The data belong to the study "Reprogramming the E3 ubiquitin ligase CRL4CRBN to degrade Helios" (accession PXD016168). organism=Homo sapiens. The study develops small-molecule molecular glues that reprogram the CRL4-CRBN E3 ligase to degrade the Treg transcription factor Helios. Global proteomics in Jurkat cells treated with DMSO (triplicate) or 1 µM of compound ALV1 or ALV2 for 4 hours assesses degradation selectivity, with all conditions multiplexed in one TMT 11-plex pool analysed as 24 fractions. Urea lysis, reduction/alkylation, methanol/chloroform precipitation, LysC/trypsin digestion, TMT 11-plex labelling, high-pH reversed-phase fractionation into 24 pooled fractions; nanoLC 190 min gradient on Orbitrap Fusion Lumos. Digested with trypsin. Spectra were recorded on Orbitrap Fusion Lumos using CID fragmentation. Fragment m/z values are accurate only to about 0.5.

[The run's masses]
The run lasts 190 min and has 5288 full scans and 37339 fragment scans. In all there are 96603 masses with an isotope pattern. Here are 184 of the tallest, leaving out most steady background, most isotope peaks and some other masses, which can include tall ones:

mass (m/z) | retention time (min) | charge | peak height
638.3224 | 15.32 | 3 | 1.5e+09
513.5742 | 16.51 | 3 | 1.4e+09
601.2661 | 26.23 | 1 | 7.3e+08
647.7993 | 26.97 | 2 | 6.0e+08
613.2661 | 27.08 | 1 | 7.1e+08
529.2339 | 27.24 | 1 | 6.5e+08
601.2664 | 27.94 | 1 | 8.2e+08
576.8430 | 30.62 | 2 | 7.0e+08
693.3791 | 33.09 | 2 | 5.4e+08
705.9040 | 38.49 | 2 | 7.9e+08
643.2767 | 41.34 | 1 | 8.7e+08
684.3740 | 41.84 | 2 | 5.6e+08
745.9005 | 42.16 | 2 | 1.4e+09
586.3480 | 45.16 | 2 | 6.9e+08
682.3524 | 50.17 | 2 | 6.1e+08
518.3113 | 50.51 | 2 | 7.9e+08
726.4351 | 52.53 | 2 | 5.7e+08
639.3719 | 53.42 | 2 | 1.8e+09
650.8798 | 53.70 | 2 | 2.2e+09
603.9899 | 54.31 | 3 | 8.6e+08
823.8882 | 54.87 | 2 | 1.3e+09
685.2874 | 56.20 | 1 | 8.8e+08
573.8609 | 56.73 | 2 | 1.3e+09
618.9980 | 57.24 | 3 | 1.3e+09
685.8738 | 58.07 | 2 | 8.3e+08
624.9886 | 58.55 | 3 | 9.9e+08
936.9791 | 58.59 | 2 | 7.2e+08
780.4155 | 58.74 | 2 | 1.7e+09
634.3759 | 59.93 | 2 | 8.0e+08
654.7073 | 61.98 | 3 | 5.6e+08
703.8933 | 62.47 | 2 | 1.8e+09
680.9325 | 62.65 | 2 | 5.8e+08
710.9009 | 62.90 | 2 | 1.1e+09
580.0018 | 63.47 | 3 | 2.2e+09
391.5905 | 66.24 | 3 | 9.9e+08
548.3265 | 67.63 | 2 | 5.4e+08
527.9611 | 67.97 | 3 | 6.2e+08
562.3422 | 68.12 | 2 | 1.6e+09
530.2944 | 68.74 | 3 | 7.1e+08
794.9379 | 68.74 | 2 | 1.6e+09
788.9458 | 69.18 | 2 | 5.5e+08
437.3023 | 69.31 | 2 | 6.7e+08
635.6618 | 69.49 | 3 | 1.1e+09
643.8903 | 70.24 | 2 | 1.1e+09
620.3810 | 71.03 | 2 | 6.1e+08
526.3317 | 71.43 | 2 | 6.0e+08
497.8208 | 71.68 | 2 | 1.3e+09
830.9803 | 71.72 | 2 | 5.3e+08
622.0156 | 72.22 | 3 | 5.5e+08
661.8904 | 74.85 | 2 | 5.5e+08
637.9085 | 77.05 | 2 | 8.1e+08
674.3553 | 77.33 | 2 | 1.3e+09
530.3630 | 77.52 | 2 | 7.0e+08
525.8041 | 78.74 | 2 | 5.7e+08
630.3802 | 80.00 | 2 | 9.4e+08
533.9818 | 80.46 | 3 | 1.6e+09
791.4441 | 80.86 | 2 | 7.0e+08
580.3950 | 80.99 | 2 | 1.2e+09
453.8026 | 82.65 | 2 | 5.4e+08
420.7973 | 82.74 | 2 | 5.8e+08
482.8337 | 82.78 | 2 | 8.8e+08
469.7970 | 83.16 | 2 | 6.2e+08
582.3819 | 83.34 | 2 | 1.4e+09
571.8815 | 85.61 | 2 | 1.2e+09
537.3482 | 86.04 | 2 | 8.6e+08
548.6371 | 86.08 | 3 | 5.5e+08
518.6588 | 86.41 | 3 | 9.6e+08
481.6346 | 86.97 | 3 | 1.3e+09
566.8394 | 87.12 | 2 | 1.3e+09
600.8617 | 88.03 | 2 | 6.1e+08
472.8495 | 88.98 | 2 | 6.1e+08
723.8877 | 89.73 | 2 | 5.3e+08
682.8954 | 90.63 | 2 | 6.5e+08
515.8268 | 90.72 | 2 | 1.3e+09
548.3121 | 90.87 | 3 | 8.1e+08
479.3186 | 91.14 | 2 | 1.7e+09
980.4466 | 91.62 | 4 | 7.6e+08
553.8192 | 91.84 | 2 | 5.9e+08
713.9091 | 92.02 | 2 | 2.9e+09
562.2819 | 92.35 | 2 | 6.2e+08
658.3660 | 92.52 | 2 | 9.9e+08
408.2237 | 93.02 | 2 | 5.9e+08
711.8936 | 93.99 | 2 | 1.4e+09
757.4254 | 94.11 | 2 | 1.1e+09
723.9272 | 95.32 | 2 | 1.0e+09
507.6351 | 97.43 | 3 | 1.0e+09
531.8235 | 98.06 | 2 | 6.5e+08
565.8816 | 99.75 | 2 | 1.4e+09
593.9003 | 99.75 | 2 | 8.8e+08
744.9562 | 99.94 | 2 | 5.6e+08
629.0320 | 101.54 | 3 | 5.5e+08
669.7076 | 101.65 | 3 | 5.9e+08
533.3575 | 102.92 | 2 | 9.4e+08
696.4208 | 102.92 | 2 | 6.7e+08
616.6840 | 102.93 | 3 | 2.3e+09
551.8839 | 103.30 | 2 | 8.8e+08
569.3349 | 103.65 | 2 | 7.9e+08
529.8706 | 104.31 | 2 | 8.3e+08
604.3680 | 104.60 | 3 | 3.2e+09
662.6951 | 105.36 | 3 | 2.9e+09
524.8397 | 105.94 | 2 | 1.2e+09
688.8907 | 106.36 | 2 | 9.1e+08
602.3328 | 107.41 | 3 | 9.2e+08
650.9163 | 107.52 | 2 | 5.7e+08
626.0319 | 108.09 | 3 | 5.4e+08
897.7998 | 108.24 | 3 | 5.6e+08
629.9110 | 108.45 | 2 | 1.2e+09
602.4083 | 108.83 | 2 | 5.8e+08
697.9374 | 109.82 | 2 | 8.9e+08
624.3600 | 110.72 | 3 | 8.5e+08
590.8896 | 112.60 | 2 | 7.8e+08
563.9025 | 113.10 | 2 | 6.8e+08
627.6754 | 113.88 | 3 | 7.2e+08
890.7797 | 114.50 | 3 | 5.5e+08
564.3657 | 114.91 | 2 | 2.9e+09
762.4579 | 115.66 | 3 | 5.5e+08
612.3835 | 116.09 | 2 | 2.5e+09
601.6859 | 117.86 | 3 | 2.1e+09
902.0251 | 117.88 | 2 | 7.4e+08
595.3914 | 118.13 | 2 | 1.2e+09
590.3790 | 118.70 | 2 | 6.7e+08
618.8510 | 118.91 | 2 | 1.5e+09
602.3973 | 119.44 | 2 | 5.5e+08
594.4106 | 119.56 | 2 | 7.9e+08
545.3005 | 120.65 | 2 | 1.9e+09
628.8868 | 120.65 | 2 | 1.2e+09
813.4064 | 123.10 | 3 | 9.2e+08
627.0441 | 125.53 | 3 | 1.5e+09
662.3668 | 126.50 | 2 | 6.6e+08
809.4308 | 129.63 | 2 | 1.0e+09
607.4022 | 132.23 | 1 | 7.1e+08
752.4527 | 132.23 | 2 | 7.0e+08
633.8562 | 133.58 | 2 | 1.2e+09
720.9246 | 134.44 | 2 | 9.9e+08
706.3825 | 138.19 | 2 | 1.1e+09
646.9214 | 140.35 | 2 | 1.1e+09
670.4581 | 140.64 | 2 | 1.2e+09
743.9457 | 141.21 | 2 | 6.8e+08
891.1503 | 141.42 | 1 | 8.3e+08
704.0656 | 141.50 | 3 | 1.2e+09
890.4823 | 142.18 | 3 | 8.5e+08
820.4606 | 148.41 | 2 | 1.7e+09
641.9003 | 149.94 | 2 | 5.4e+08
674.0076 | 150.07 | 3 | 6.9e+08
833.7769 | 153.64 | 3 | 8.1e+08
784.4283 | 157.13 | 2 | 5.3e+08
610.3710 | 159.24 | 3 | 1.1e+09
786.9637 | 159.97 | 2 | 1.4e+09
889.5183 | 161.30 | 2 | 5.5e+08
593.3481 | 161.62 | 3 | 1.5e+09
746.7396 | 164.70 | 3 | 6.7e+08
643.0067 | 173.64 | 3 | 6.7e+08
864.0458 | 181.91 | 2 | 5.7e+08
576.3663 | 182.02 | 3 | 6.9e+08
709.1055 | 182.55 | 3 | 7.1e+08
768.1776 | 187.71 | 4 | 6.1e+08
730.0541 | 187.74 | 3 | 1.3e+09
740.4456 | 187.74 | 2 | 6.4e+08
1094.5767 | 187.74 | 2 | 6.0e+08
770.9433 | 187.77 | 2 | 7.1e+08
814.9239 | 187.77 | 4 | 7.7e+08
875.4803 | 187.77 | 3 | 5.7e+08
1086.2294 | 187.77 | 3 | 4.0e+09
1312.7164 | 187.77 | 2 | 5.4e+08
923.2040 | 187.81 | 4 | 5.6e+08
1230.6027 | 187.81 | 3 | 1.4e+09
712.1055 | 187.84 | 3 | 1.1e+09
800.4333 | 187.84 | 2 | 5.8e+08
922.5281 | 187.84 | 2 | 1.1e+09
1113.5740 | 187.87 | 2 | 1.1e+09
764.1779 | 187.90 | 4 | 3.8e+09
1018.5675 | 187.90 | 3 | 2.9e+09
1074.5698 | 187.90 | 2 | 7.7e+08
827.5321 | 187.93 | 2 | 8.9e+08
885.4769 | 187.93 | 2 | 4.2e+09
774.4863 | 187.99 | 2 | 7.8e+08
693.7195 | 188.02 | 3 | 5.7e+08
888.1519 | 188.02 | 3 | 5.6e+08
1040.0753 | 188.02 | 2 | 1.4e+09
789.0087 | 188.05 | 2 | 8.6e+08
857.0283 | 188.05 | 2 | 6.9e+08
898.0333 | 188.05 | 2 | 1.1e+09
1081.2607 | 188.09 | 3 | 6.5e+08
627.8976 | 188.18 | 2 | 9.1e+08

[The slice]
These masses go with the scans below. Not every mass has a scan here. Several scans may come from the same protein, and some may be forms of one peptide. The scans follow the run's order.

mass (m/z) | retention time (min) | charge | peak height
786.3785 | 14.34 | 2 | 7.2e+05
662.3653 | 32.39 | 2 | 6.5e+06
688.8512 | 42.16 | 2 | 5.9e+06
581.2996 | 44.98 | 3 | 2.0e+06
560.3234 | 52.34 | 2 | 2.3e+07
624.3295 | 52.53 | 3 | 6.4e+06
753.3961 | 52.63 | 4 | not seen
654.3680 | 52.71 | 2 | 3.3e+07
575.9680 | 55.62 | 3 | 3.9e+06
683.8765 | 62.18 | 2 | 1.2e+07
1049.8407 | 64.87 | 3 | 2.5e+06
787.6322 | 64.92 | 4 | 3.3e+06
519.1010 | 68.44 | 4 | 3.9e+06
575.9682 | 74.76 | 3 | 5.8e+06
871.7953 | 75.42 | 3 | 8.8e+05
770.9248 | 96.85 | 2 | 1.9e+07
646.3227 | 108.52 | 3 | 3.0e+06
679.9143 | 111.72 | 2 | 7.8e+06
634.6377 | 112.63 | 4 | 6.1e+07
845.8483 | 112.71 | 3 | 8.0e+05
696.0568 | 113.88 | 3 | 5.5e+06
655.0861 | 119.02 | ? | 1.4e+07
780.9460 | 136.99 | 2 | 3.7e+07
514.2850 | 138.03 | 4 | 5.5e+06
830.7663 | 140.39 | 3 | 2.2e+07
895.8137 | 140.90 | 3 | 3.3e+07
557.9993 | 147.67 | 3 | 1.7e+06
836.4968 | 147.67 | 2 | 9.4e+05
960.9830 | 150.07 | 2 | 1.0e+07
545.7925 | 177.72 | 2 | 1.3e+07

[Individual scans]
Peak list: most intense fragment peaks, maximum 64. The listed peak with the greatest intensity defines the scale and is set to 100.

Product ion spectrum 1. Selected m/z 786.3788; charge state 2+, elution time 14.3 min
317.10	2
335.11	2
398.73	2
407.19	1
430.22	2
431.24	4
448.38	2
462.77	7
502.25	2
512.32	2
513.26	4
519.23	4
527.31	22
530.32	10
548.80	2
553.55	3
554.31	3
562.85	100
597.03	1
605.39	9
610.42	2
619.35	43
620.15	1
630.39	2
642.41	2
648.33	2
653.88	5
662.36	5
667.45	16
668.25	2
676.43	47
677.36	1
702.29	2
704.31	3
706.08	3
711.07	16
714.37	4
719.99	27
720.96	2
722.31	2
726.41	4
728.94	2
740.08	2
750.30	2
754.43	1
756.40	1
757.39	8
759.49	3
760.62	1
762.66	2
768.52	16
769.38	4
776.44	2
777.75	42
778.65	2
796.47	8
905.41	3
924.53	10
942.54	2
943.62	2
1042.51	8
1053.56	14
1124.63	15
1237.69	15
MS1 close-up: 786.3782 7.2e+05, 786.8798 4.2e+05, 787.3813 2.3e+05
Explained peaks: y3 = 335.11, y4 = 448.38, b6++ = 462.77, b3-NH3 = 513.26, y5 = 519.23, b7++ = 527.31, b3 = 530.32, b8++ = 562.85, b9++ = 619.35, b4 = 667.45, b10++ = 676.43, b11-H2O++ = 711.07, b11++ = 719.99, y7-NH3 = 759.49, y7-NH3 isotope = 760.62, a5 = 768.52, precursor-H2O++ = 777.75, b5 = 796.47, y8 = 905.41, b6 = 924.53, y9 = 1042.51, b7 = 1053.56, b8 = 1124.63, b9 = 1237.69
Leading candidate: (+229.16)-NSVHEQEAINSD - 0.99

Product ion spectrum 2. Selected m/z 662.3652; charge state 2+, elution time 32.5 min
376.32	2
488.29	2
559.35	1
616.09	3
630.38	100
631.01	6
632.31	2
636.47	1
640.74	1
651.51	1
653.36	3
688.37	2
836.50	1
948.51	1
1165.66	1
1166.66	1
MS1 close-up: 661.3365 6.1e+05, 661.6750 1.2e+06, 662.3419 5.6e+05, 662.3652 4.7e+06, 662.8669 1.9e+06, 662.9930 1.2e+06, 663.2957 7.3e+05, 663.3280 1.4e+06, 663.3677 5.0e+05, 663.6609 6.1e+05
Explained peaks: y1 = 376.32, b2 = 488.29, b3 = 559.35, y3 = 636.47, precursor-H2O++ = 653.36, b4 = 688.37
Leading candidate: (+229.16)-EEAEM(+15.99)LK(+229.16) - 0.90

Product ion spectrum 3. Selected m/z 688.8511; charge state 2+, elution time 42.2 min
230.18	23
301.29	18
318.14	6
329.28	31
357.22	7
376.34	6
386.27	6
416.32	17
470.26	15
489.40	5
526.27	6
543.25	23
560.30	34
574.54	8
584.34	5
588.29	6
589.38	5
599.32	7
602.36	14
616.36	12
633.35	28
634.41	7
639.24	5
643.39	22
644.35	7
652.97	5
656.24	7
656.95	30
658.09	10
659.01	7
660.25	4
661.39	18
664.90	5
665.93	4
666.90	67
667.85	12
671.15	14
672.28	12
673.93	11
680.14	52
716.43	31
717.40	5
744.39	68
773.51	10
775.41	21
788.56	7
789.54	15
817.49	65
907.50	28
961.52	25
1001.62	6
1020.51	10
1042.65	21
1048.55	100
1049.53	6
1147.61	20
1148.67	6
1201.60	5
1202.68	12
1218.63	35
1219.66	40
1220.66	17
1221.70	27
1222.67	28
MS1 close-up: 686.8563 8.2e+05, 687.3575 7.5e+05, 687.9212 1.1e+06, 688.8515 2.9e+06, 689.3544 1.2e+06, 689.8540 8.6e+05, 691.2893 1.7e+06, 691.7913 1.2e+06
Explained peaks: a1 = 301.29, y2-NH3 = 318.14, b1 = 329.28, b2 = 416.32, y4-NH3 = 543.25, y4 = 560.30, a3 = 574.54, b3-H2O = 584.34, b3 = 602.36, y5-H2O = 643.39, y5 = 661.39, precursor-H2O++ = 680.14, b4 = 716.43, b4 isotope = 717.40, y6 = 775.41, a5 = 789.54, b5 = 817.49, y7 = 961.52, b7 = 1042.65, y8 = 1048.55, y8 isotope = 1049.53, b8 = 1202.68
Leading candidate: (+229.16)-VSWNTPQC(+57.02)R - 0.99

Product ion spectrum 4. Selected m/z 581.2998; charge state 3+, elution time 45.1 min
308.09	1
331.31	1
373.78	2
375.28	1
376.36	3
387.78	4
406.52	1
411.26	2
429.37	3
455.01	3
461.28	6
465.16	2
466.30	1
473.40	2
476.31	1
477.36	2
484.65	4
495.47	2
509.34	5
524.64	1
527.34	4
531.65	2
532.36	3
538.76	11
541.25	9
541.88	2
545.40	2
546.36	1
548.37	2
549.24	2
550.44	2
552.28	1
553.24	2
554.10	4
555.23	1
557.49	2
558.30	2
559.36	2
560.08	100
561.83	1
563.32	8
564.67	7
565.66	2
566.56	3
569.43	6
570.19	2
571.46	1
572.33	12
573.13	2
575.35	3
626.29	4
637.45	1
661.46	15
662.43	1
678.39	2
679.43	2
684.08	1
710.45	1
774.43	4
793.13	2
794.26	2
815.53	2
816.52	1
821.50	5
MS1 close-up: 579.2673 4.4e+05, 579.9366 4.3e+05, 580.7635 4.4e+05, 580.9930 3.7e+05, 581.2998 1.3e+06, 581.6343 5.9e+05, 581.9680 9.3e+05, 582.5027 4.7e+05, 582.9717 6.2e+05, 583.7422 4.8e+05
Explained peaks: y1 = 376.36, b4++ = 387.78, b5++ = 461.28, y2 = 477.36, b6++ = 541.25, y4 = 661.46, y4 isotope = 662.43, b4 = 774.43, y5 = 821.50
Leading candidate: (+229.16)-FM(+15.99)IHM(+15.99)C(+57.02)PSTK(+229.16) - 0.99

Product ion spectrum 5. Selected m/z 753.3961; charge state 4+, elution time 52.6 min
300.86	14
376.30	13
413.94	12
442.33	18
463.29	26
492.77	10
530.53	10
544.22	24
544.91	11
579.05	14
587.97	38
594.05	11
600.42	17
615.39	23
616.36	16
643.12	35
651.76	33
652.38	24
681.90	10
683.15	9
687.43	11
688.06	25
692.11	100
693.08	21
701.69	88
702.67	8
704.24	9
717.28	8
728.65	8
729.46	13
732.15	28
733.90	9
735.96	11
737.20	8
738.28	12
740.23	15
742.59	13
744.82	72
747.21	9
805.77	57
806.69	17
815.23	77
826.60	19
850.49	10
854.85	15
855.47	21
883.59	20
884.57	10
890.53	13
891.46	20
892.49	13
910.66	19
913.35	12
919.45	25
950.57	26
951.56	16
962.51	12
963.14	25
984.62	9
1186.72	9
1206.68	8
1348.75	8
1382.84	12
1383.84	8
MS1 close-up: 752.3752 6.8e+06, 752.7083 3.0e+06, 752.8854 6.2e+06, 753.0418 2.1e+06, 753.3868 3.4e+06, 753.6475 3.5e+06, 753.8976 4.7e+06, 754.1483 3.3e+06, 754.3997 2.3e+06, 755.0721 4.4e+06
Explained peaks: y3++ = 300.86, y1 = 376.30, y5++ = 413.94, y6++ = 442.33, y2 = 463.29, b9++ = 587.97, y9++ = 594.05, y3 = 600.42, b10++ = 651.76, y17+++ = 688.06, y11++ = 692.11, b11++ = 701.69, y4 = 729.46, y13++ = 805.77, b13++ = 815.23, y5 = 826.60, b22+++ = 850.49, y6 = 883.59, y6 isotope = 884.57, b15++ = 913.35, b7 = 950.57, b7 isotope = 951.56, y16++ = 962.51, y7 = 984.62, y9 = 1186.72, y11 = 1382.84
Leading candidate: (+229.16)-DGLASYNHSQVVQPVTTTGPEHSK(+229.16) - 0.99

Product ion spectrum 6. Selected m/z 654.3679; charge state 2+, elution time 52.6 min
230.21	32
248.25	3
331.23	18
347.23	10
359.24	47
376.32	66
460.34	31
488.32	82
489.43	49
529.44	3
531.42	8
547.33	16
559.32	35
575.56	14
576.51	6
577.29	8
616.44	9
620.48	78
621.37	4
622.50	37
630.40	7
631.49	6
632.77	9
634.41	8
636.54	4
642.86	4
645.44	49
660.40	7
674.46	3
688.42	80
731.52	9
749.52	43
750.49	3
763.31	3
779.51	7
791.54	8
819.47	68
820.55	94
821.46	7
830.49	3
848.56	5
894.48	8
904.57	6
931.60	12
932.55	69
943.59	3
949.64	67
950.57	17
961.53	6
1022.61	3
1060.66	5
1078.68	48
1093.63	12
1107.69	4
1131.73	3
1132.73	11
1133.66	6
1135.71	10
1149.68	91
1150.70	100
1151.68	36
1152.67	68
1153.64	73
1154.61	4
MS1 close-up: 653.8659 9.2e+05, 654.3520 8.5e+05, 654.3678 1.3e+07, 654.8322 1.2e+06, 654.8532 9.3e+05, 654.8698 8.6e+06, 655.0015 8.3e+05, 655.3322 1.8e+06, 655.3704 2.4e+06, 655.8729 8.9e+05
Compared with scan 2, the neutral mass is about 15.99 Da lighter. The peaks in common include scan 2's b2, b3, b4 and y1. Moved by the same mass: scan 2's y3 to 620.48.
Explained peaks: a1 = 331.23, b1 = 359.24, y1 = 376.32, a2 = 460.34, b2 = 488.32, y2 = 489.43, a3 = 531.42, b3 = 559.32, y3 = 620.48, y3 isotope = 621.37, precursor-H2O++ = 645.44, a4 = 660.40, b4 = 688.42, y4-H2O = 731.52, y4 = 749.52, y4 isotope = 750.49, a5 = 791.54, b5 = 819.47, y5 = 820.55, y5 isotope = 821.46, a6 = 904.57, y6-H2O = 931.60, b6 = 932.55, y6 = 949.64, y6 isotope = 950.57
Leading candidate: (+229.16)-EEAEMLK(+229.16) - 0.99

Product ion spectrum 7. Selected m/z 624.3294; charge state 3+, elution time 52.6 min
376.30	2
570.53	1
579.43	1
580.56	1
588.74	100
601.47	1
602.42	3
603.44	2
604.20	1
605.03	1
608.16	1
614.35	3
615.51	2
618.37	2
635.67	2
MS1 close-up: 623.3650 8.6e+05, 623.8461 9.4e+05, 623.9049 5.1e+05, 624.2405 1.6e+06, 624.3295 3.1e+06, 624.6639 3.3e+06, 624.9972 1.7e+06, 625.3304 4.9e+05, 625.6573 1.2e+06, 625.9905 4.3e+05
Explained peaks: -
Leading candidate: no reliable match

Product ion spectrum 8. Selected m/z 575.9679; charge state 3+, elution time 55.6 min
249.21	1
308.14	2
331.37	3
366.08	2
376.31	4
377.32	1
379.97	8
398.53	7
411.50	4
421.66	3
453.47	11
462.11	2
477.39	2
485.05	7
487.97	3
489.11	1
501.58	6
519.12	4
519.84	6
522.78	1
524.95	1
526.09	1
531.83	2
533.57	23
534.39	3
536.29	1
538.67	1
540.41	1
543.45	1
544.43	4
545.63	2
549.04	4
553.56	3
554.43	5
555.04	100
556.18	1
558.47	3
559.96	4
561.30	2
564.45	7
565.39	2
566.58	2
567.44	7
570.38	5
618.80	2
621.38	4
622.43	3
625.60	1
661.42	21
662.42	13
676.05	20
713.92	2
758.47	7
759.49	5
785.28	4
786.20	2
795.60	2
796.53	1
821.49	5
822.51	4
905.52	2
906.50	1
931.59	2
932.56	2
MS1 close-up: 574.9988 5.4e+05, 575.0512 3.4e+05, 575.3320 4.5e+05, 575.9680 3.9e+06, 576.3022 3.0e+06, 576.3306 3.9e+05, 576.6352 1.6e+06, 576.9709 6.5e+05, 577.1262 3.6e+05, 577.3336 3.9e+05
Compared with scan 4, the neutral mass is about 16.00 Da lighter. Recurring here: that scan's y1, y2, y4 and y5. Shifted by that mass, divided by the ion's charge: that scan's b4 to 758.47, b5++ to 453.47, b6++ to 533.57.
Explained peaks: y1 = 376.31, y5++ = 411.50, b5++ = 453.47, y2 = 477.39, b6++ = 533.57, y3 = 564.45, y3 isotope = 565.39, b3 = 621.38, y4 = 661.42, b9++ = 676.05, b4 = 758.47, y5 = 821.49, b5 = 905.52, b5 isotope = 906.50
Leading candidate: (+229.16)-FMIHM(+15.99)C(+57.02)PSTK(+229.16) - 0.99

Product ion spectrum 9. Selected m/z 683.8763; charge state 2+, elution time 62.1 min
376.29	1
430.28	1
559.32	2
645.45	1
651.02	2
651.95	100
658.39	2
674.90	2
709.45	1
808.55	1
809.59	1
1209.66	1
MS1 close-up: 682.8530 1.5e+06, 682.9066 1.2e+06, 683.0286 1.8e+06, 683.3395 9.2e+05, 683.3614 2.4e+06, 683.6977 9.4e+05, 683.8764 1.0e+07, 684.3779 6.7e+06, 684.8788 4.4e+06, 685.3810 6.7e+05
Explained peaks: y1 = 376.29, b2 = 430.28, b3 = 559.32, b4 = 658.39, precursor-H2O++ = 674.90, y3 = 709.45
Leading candidate: (+229.16)-AEEVWM(+15.99)K(+229.16) - 0.90

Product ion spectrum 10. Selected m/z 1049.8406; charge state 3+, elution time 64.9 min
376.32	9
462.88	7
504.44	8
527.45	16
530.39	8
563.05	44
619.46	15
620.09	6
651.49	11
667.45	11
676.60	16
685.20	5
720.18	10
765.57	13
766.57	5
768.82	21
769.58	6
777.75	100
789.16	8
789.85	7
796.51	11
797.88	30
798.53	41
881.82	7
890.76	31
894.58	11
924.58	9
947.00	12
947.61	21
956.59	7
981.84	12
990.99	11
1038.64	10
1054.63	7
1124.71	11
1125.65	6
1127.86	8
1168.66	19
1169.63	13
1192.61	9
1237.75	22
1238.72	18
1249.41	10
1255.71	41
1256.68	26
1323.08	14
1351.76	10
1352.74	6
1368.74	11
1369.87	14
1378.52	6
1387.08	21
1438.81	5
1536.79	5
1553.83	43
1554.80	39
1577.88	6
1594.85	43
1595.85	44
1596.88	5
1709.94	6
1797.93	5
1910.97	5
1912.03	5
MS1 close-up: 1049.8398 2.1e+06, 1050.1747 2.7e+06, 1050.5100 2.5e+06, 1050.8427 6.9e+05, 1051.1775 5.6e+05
Compared with scan 1, the neutral mass is about 1575.76 Da heavier. Shared peaks include that scan's b6++, b7++, b8, b8++, b9, b9++, b10++ and b11++. Shifted by that mass: scan 1's y3 to 1910.97 (y14 here).
Explained peaks: y1 = 376.32, b6++ = 462.88, y2 = 504.44, b7++ = 527.45, b3 = 530.39, b8++ = 563.05, b9++ = 619.46, y3 = 651.49, b4 = 667.45, b10++ = 676.60, y9++ = 685.20, b11++ = 720.18, y4 = 765.57, y4 isotope = 766.57, b12++ = 777.75, y11-H2O++ = 789.16, b5 = 796.51, y11++ = 797.88, b14++ = 890.76, y5 = 894.58, b6 = 924.58, b15++ or y14-H2O++ = 947.00, b16-H2O++ = 981.84, b17-H2O++ = 1038.64, y6 = 1054.63, b8 = 1124.71, b8 isotope = 1125.65, b18++ = 1127.86, y7 = 1168.66, y7 isotope = 1169.63, b9 = 1237.75, b9 isotope = 1238.72, b20++ = 1249.41, y8 = 1255.71, y8 isotope = 1256.68, b21++ = 1323.08, b10 = 1351.76, b10 isotope = 1352.74, y9 = 1368.74, b22++ = 1387.08, b11 = 1438.81, b12-NH3 = 1536.79, b12 = 1553.83, b12 isotope = 1554.80, y11-NH3 = 1577.88, y11 = 1594.85, y11 isotope = 1595.85, y12 = 1709.94, y14 = 1910.97, y14 isotope = 1912.03
Leading candidate: (+229.16)-NSVHEQEAINSDPELSNC(+57.02)ENFQK(+229.16) - 0.99

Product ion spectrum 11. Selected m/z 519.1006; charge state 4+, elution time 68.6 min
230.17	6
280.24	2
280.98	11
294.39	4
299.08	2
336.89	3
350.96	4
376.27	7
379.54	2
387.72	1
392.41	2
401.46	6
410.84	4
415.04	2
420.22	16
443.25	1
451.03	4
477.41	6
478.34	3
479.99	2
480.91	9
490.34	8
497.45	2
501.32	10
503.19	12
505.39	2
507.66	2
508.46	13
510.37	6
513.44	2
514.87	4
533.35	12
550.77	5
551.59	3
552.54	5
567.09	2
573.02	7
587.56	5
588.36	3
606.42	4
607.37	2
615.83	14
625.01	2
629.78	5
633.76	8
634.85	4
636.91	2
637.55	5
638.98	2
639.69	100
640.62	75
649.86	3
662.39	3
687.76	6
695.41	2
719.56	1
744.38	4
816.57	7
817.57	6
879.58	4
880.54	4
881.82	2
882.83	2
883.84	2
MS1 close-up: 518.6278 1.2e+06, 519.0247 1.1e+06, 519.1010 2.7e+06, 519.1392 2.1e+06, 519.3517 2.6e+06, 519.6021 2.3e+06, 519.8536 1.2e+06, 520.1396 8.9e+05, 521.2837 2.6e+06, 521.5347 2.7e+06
Explained peaks: y1 = 376.27, b5+++ = 420.22, y2 = 477.41, b7+++ = 490.34, b8+++ = 533.35, y3 = 606.42, y3 isotope = 607.37, y5 = 816.57
Leading candidate: (+229.16)-K(+229.16)LTVK(+229.16)PIETK(+229.16) - 0.99

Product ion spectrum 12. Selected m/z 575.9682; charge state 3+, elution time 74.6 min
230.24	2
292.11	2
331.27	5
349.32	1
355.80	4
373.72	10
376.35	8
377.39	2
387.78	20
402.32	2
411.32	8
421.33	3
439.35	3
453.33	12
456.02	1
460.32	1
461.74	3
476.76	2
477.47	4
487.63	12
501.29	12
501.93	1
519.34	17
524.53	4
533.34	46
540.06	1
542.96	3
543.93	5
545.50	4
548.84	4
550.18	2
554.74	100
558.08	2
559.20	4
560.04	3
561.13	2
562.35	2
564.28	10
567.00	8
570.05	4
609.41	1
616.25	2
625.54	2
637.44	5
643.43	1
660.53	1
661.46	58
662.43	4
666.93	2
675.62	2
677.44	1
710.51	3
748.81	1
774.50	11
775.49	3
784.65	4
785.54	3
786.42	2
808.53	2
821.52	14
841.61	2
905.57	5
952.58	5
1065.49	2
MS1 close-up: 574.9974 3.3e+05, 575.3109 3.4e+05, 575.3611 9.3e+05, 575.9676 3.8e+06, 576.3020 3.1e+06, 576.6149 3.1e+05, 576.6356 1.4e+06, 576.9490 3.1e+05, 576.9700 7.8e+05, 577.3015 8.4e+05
Same precursor as scan 8, but 19 min later. A modification may sit on another residue here, which would move the fragments between the two sites. Recurring here: scan 8's b5++, b6++, y1, y2, y3, y4, y5 and y5++.
Explained peaks: y4++ = 331.27, y1 = 376.35, b4++ = 387.78, y5++ = 411.32, b5++ = 453.33, y6++ = 476.76, y2 = 477.47, b6++ = 533.34, y7++ = 545.50, y3 = 564.28, b3 = 637.44, y4 = 661.46, y4 isotope = 662.43, b4 = 774.50, b4 isotope = 775.49, y5 = 821.52, b5 = 905.57, y6 = 952.58, b6 = 1065.49
Leading candidate: (+229.16)-FM(+15.99)IHMC(+57.02)PSTK(+229.16) - 0.99

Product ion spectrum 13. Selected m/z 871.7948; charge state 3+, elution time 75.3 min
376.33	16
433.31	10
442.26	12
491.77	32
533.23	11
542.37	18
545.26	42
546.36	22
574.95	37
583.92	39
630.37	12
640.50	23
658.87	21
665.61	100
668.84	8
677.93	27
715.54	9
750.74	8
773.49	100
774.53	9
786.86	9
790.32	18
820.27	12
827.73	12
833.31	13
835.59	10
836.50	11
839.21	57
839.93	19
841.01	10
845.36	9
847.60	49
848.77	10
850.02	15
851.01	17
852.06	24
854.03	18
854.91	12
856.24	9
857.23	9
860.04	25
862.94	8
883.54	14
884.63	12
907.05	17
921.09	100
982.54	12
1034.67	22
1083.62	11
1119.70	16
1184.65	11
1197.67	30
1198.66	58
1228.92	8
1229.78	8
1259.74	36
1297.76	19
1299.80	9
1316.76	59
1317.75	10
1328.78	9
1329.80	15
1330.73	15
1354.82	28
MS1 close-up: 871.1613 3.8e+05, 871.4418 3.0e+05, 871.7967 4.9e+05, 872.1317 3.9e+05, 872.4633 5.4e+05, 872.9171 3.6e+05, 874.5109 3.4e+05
Explained peaks: y1 = 376.33, b6++ = 442.26, b7++ = 491.77, b8++ = 542.37, b3 = 545.26, y9++ = 630.37, b10-H2O++ = 640.50, y10++ = 658.87, b11-H2O++ = 668.84, b11++ = 677.93, y11++ = 715.54, y5 = 773.49, y5 isotope = 774.53, b14++ = 847.60, y14-H2O++ = 857.23, b6 = 883.54, b15++ = 921.09, b7 = 982.54, y7 = 1034.67, b8 = 1083.62, b9 = 1184.65, y9 = 1259.74, b10 = 1297.76, y10 = 1316.76, y10 isotope = 1317.75, b11 = 1354.82
Leading candidate: (+229.16)-ESVNSHVTTLGPQNFPANDK(+229.16) - 0.99

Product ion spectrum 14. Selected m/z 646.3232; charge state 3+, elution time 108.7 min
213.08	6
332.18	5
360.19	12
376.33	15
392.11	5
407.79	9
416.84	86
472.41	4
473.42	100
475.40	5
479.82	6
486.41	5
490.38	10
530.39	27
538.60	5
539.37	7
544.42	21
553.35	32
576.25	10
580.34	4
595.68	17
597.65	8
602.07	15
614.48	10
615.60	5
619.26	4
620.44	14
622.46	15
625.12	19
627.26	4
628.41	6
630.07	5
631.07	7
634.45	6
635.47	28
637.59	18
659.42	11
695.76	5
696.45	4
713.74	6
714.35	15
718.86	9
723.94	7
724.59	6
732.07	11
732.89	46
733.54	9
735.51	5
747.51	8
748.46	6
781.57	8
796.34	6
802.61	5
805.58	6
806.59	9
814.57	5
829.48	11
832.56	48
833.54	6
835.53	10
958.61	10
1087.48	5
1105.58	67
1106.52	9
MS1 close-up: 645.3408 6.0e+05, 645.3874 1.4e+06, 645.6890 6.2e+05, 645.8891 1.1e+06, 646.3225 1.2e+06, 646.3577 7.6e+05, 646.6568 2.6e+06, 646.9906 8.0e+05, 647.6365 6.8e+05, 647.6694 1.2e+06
Explained peaks: y1 = 376.33, y5++ = 416.84, y2 = 473.42, b6++ = 479.82, y6++ = 490.38, b2 = 530.39, b7-H2O++ = 544.42, b7++ = 553.35, b8++ = 602.07, y3 = 620.44, b9++ = 659.42, b4-H2O = 696.45, b4 = 714.35, b10-H2O++ = 723.94, b10++ = 732.89, y4 = 735.51, b11++ = 781.57, y5-H2O = 814.57, b5 = 829.48, y5 = 832.56, y5 isotope = 833.54, b6 = 958.61, b7 = 1105.58, b7 isotope = 1106.52
Leading candidate: (+229.16)-NWPSDEM(+15.99)PDFPK(+229.16) - 0.99

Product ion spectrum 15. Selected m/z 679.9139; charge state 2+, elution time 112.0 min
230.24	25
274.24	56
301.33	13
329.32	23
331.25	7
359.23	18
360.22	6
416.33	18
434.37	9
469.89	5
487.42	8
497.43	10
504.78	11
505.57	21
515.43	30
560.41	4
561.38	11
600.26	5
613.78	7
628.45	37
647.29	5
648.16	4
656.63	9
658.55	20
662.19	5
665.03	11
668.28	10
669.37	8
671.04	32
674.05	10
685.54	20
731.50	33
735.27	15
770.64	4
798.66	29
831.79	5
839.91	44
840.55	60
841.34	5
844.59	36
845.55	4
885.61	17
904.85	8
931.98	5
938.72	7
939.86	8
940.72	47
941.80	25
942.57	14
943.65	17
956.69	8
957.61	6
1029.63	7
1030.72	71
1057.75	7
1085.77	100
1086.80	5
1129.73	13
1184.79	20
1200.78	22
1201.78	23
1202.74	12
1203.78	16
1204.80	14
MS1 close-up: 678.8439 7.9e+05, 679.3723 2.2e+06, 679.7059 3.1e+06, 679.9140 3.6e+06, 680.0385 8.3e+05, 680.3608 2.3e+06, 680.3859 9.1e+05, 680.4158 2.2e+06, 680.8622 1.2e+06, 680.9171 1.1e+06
Explained peaks: y2 = 274.24, a1 = 301.33, b1 = 329.32, b2 = 416.33, a3 = 487.42, b3-H2O = 497.43, b3 = 515.43, y5 = 561.38, b4 = 628.45, precursor-H2O++ = 671.04, b5 = 685.54, y7 = 731.50, a6 = 770.64, b6 = 798.66, y8 = 844.59, y8 isotope = 845.55, b7 = 885.61, b8-H2O = 938.72, y9 = 943.65, b8 = 956.69, y10 = 1030.72, a9 = 1057.75, b9 = 1085.77, b9 isotope = 1086.80, b10 = 1184.79
Leading candidate: (+229.16)-VSVIGLSAEVR - 0.99

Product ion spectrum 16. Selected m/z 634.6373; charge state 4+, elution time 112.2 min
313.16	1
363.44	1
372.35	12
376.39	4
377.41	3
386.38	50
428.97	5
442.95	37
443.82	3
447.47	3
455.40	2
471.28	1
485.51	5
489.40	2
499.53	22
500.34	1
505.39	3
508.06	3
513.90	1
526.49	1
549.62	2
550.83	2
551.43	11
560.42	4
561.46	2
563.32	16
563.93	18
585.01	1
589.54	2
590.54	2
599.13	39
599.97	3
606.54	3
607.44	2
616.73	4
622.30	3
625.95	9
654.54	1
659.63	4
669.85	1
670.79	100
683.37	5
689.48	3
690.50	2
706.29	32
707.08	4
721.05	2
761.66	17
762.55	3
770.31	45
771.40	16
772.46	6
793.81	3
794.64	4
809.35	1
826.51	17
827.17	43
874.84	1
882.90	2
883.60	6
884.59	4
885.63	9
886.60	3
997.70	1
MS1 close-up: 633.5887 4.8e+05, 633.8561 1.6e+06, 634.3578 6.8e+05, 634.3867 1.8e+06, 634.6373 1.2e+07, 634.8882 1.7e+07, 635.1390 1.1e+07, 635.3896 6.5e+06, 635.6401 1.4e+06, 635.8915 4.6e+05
Explained peaks: y1 = 376.39, b4++ = 386.38, b5++ = 442.95, y2 = 489.40, b6++ = 499.53, b2 = 505.39, b10+++ or y11+++ = 551.43, y3 = 560.42, y3 isotope = 561.46, b7++ = 563.32, b8++ = 599.13, y8++ = 670.79, y4 = 689.48, y4 isotope = 690.50, y9++ = 706.29, y10++ = 770.31, y6 = 885.63, y6 isotope = 886.60
Leading candidate: (+229.16)-FQEHIIQAPK(+229.16)PVEAIK(+229.16) - 0.99

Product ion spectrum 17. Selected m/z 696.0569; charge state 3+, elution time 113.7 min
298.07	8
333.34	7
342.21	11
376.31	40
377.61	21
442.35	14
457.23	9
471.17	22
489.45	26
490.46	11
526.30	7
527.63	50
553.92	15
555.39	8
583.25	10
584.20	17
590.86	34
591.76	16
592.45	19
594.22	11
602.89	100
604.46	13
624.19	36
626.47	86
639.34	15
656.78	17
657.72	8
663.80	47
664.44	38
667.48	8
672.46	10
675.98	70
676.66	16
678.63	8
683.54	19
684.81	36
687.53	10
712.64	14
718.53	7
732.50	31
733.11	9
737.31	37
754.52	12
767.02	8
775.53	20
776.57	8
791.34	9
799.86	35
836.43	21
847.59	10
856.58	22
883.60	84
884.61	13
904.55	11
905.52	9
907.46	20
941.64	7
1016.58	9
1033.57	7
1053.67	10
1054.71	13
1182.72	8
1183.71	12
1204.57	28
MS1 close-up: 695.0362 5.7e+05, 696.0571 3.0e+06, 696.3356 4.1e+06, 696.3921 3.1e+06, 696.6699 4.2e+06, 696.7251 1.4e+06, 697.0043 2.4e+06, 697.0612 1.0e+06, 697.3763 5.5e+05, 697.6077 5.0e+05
Explained peaks: y1 = 376.31, b3 or b7++ = 471.17, y2 = 489.45, y2 isotope = 490.46, b8++ = 527.63, y3 = 604.46, b10++ = 656.78, b11-H2O++ = 675.98, b11++ = 684.81, b5 = 712.64, y4 = 718.53, b12-H2O++ = 733.11, y5 = 775.53, y5 isotope = 776.57, b13++ = 799.86, y6 = 904.55, y7 = 1033.57, b8 = 1053.67, b9 = 1182.72
Leading candidate: (+229.16)-AGLLQNNLEEGNDLK(+229.16) - 0.99

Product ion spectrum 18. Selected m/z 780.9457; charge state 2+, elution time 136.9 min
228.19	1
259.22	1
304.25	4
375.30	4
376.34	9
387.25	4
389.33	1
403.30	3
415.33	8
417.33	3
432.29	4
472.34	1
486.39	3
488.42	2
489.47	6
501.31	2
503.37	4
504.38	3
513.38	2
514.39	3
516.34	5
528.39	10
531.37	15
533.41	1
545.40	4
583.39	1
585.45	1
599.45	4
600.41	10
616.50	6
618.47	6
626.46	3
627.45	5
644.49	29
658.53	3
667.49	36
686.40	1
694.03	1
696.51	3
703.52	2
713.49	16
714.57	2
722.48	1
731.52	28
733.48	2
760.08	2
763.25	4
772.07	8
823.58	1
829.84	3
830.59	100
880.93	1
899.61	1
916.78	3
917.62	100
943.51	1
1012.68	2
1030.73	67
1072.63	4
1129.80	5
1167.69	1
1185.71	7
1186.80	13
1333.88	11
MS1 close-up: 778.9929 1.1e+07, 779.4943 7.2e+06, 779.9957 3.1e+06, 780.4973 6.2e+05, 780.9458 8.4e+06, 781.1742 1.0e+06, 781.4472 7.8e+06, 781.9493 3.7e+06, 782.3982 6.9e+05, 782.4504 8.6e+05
Explained peaks: b2 = 228.19, b3 = 375.30, y1 = 376.34, b4-NH3 = 415.33, b4 = 432.29, y2 = 489.47, a5 = 503.37, b5-H2O = 513.38, b5-NH3 = 514.39, b5 = 531.37, y3-H2O = 600.41, a6 = 616.50, y3 = 618.47, b6-H2O = 626.46, b6-NH3 = 627.45, b6 = 644.49, y10-H2O++ = 658.53, y10++ = 667.49, a7 = 703.52, b7-H2O = 713.49, b7 = 731.52, y4 = 733.48, precursor-H2O++ = 772.07, y5 = 830.59, y6-H2O = 899.61, y6 = 917.62, y7-H2O = 1012.68, y7 = 1030.73, b10 = 1072.63, y8 = 1129.80, b11-H2O = 1167.69, b11 = 1185.71, y9 = 1186.80, y10 = 1333.88
Leading candidate: VQFGVLSPDELK(+229.16) - 0.99

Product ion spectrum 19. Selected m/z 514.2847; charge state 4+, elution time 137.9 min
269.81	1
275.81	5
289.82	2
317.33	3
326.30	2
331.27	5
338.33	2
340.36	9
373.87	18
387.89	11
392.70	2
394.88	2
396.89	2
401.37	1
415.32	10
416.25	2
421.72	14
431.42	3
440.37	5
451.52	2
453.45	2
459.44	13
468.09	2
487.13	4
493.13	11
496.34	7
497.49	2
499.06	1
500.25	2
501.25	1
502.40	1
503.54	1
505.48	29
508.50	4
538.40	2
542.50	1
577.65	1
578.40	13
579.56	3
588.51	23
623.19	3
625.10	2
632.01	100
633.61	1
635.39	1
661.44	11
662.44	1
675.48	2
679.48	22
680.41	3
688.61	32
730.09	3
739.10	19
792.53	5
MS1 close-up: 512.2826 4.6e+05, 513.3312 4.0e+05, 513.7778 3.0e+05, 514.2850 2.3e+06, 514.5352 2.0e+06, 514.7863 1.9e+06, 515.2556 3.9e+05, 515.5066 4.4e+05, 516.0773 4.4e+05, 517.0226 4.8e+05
Explained peaks: b4++ = 340.36, y6++ = 394.88, b2 = 415.32, b2 isotope = 416.25, y10+++ = 421.72, y7++ = 451.52, y11+++ = 459.44, y12+++ = 493.13, y8++ = 508.50, b3 = 578.40, b3 isotope = 579.56, y9++ = 588.51, y10++ = 632.01, b4-H2O = 661.44, b4-H2O isotope = 662.44, b4 = 679.48, b4 isotope = 680.41, y11++ = 688.61, y12++ = 739.10, b5 = 792.53
Leading candidate: (+229.16)-QGYTLSC(+57.02)NLLHHLLR - 0.99

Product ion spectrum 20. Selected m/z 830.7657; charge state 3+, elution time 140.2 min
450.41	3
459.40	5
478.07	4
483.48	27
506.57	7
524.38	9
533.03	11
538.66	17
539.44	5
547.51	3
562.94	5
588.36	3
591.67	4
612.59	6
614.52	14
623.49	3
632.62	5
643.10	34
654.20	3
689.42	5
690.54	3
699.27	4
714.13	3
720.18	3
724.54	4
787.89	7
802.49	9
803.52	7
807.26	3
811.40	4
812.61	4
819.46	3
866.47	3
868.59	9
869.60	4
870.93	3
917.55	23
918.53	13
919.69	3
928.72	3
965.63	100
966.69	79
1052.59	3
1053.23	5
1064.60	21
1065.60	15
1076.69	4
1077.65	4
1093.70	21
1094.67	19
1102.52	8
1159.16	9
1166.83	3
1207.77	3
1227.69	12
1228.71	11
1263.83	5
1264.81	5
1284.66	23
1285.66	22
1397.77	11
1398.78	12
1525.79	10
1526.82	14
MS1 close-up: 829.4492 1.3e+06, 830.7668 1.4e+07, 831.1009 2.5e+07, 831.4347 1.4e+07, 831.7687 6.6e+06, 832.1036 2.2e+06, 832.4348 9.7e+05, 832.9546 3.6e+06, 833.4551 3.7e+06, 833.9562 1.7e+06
Explained peaks: y9++ = 483.48, y4 = 524.38, b7++ = 533.03, y10++ = 547.51, b3 = 588.36, b8++ = 614.52, y5 = 623.49, y12++ = 632.62, b9++ = 643.10, b4 = 689.42, y13++ = 714.13, y6 = 724.54, b5 = 802.49, y8 = 868.59, y8 isotope = 869.60, b6 = 917.55, b6 isotope = 918.53, y9 = 965.63, b17++ = 1052.59, b7 = 1064.60, b7 isotope = 1065.60, y10-NH3 = 1076.69, y10 = 1093.70, y10 isotope = 1094.67, b18++ = 1102.52, b8 = 1227.69, b8 isotope = 1228.71, y12 = 1263.83, y12 isotope = 1264.81, b9 = 1284.66, b9 isotope = 1285.66, b10 = 1397.77, b11 = 1525.79
Leading candidate: (+229.16)-DDQTLDFYGIQPGSTVHVLR - 0.99

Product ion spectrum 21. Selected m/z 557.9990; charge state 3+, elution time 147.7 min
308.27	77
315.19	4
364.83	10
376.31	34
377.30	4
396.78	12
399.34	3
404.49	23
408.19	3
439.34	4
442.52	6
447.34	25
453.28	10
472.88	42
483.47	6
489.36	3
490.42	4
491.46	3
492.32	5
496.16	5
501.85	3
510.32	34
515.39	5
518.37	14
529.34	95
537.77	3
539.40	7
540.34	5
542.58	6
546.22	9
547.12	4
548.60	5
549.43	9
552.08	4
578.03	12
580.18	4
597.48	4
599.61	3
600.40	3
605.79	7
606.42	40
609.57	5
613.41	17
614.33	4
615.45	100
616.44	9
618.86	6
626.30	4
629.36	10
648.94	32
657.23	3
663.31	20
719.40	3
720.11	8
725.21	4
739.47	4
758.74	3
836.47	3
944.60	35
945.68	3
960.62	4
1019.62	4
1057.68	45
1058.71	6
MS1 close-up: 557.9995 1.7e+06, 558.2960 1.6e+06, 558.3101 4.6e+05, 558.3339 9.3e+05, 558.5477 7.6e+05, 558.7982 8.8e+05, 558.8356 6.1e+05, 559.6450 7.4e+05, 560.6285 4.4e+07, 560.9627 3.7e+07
Explained peaks: y4++ or b3++ = 308.27, y5++ = 364.83, y1 = 376.31, y1 isotope = 377.30, y2 = 447.34, b6++ = 472.88, y3 = 518.37, y8++ or b7++ = 529.34, b8++ = 578.03, b9++ = 613.41, y4 = 615.45, y4 isotope = 616.44, b10++ = 648.94, b6 = 944.60, b6 isotope = 945.68, y8 = 1057.68, y8 isotope = 1058.71
Leading candidate: (+229.16)-QWASLELPAAK(+229.16) - 0.99

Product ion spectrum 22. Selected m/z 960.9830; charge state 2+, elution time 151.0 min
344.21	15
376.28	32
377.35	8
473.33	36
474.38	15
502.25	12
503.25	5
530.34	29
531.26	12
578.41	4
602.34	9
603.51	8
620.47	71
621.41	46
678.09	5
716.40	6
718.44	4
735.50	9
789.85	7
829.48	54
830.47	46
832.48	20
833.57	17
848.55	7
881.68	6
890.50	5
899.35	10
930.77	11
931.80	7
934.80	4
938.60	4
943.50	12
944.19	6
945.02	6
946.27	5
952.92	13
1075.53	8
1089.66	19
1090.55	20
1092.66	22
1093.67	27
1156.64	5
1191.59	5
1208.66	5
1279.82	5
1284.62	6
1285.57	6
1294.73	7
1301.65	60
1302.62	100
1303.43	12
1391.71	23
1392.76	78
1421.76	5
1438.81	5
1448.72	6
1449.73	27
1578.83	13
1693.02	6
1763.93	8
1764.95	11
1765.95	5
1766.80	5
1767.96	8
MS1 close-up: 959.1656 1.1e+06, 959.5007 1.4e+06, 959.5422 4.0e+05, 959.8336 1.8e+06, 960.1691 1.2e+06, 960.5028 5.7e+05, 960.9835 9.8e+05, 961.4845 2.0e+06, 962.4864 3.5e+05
Against scan 14, the neutral mass is about 16.00 Da lighter. The peaks in common include that scan's b2, b5, y1, y2, y3, y4 and y5. Shifted by that mass: that scan's b7 to 1089.66.
Explained peaks: b1 = 344.21, y1 = 376.28, y1 isotope = 377.35, y2 = 473.33, y2 isotope = 474.38, a2 = 502.25, b2 = 530.34, b2 isotope = 531.26, y3-H2O = 602.34, y3 = 620.47, y4-NH3 = 718.44, y4 = 735.50, b5 = 829.48, y5 = 832.48, y7-NH3 = 1075.53, b7 = 1089.66, y7 = 1092.66, b9-NH3 = 1284.62, b9-NH3 isotope = 1285.57, y9 = 1294.73, b9 = 1301.65, y10 = 1391.71, b10 = 1448.72
Leading candidate: (+229.16)-NWPSDEMPDFPK(+229.16) - 0.99

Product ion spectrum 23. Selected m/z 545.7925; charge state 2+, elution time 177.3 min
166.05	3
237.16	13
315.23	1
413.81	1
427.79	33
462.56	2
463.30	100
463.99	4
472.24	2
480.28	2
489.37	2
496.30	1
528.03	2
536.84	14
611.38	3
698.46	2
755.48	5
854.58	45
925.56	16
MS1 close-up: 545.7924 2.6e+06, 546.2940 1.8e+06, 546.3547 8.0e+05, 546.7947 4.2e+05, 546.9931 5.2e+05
Explained peaks: y1 = 166.05, y2 = 237.16, precursor-H2O++ = 536.84, b3 = 611.38, b5 = 755.48, b6 = 854.58, b7 = 925.56
Leading candidate: (+229.16)-YAFSGVAF - 0.99

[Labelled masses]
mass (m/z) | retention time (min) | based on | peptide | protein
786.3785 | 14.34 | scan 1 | (+229.16)-NSVHEQEAINSD | SKA3
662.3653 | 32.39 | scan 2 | (+229.16)-EEAEM(+15.99)LK(+229.16) | WNK1 (or a close relative)
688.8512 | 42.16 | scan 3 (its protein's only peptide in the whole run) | (+229.16)-VSWNTPQC(+57.02)R | UBOX5 (rests on one peptide)
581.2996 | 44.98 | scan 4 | (+229.16)-FM(+15.99)IHM(+15.99)C(+57.02)PSTK(+229.16) | LIG4
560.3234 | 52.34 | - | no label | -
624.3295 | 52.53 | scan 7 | no label | -
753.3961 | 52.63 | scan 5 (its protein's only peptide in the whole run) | (+229.16)-DGLASYNHSQVVQPVTTTGPEHSK(+229.16) | ARNT (rests on one peptide)
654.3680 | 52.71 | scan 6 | (+229.16)-EEAEMLK(+229.16) | WNK1 (or a close relative)
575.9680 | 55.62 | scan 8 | (+229.16)-FMIHM(+15.99)C(+57.02)PSTK(+229.16) | LIG4
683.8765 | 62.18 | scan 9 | (+229.16)-AEEVWM(+15.99)K(+229.16) | ERCC4
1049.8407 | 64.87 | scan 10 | (+229.16)-NSVHEQEAINSDPELSNC(+57.02)ENFQK(+229.16) | SKA3
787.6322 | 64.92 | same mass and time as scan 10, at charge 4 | (+229.16)-NSVHEQEAINSDPELSNC(+57.02)ENFQK(+229.16) | SKA3
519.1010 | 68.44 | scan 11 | (+229.16)-K(+229.16)LTVK(+229.16)PIETK(+229.16) | PSME3IP1
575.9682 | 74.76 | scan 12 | (+229.16)-FM(+15.99)IHMC(+57.02)PSTK(+229.16) | LIG4
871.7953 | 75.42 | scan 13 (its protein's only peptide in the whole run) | (+229.16)-ESVNSHVTTLGPQNFPANDK(+229.16) | DNAJC10 (rests on one peptide)
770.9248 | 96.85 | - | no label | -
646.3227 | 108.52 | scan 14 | (+229.16)-NWPSDEM(+15.99)PDFPK(+229.16) | ARHGAP1
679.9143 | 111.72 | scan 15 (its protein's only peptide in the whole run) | (+229.16)-VSVIGLSAEVR | GTF2H2C (or a close relative) (rests on one peptide)
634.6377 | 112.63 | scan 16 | (+229.16)-FQEHIIQAPK(+229.16)PVEAIK(+229.16) | CHORDC1
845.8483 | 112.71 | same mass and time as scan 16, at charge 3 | (+229.16)-FQEHIIQAPK(+229.16)PVEAIK(+229.16) | CHORDC1
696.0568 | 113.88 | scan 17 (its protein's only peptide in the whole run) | (+229.16)-AGLLQNNLEEGNDLK(+229.16) | JRKL (rests on one peptide)
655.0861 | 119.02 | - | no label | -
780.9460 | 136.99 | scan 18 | VQFGVLSPDELK(+229.16) | POLR2A
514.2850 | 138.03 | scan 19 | (+229.16)-QGYTLSC(+57.02)NLLHHLLR | PSME4
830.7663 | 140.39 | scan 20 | (+229.16)-DDQTLDFYGIQPGSTVHVLR | UBL7
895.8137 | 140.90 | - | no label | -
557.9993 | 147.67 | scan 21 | (+229.16)-QWASLELPAAK(+229.16) | CHORDC1
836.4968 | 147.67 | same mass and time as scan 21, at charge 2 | (+229.16)-QWASLELPAAK(+229.16) | CHORDC1
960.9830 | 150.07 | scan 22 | (+229.16)-NWPSDEMPDFPK(+229.16) | ARHGAP1
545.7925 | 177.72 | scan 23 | (+229.16)-YAFSGVAF | DTYMK

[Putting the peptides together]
- Scans 1 and 10: 2 peptides of Spindle and kinetochore-associated protein 3 (SKA3, Q8IX90). These scans cover residues 109-131 of its 412 residues.
- Scans 16 and 21: 2 peptides of Cysteine and histidine-rich domain-containing protein 1 (CHORDC1, Q9UHD1). These scans cover residues 92-107 and 311-321 of its 332 residues.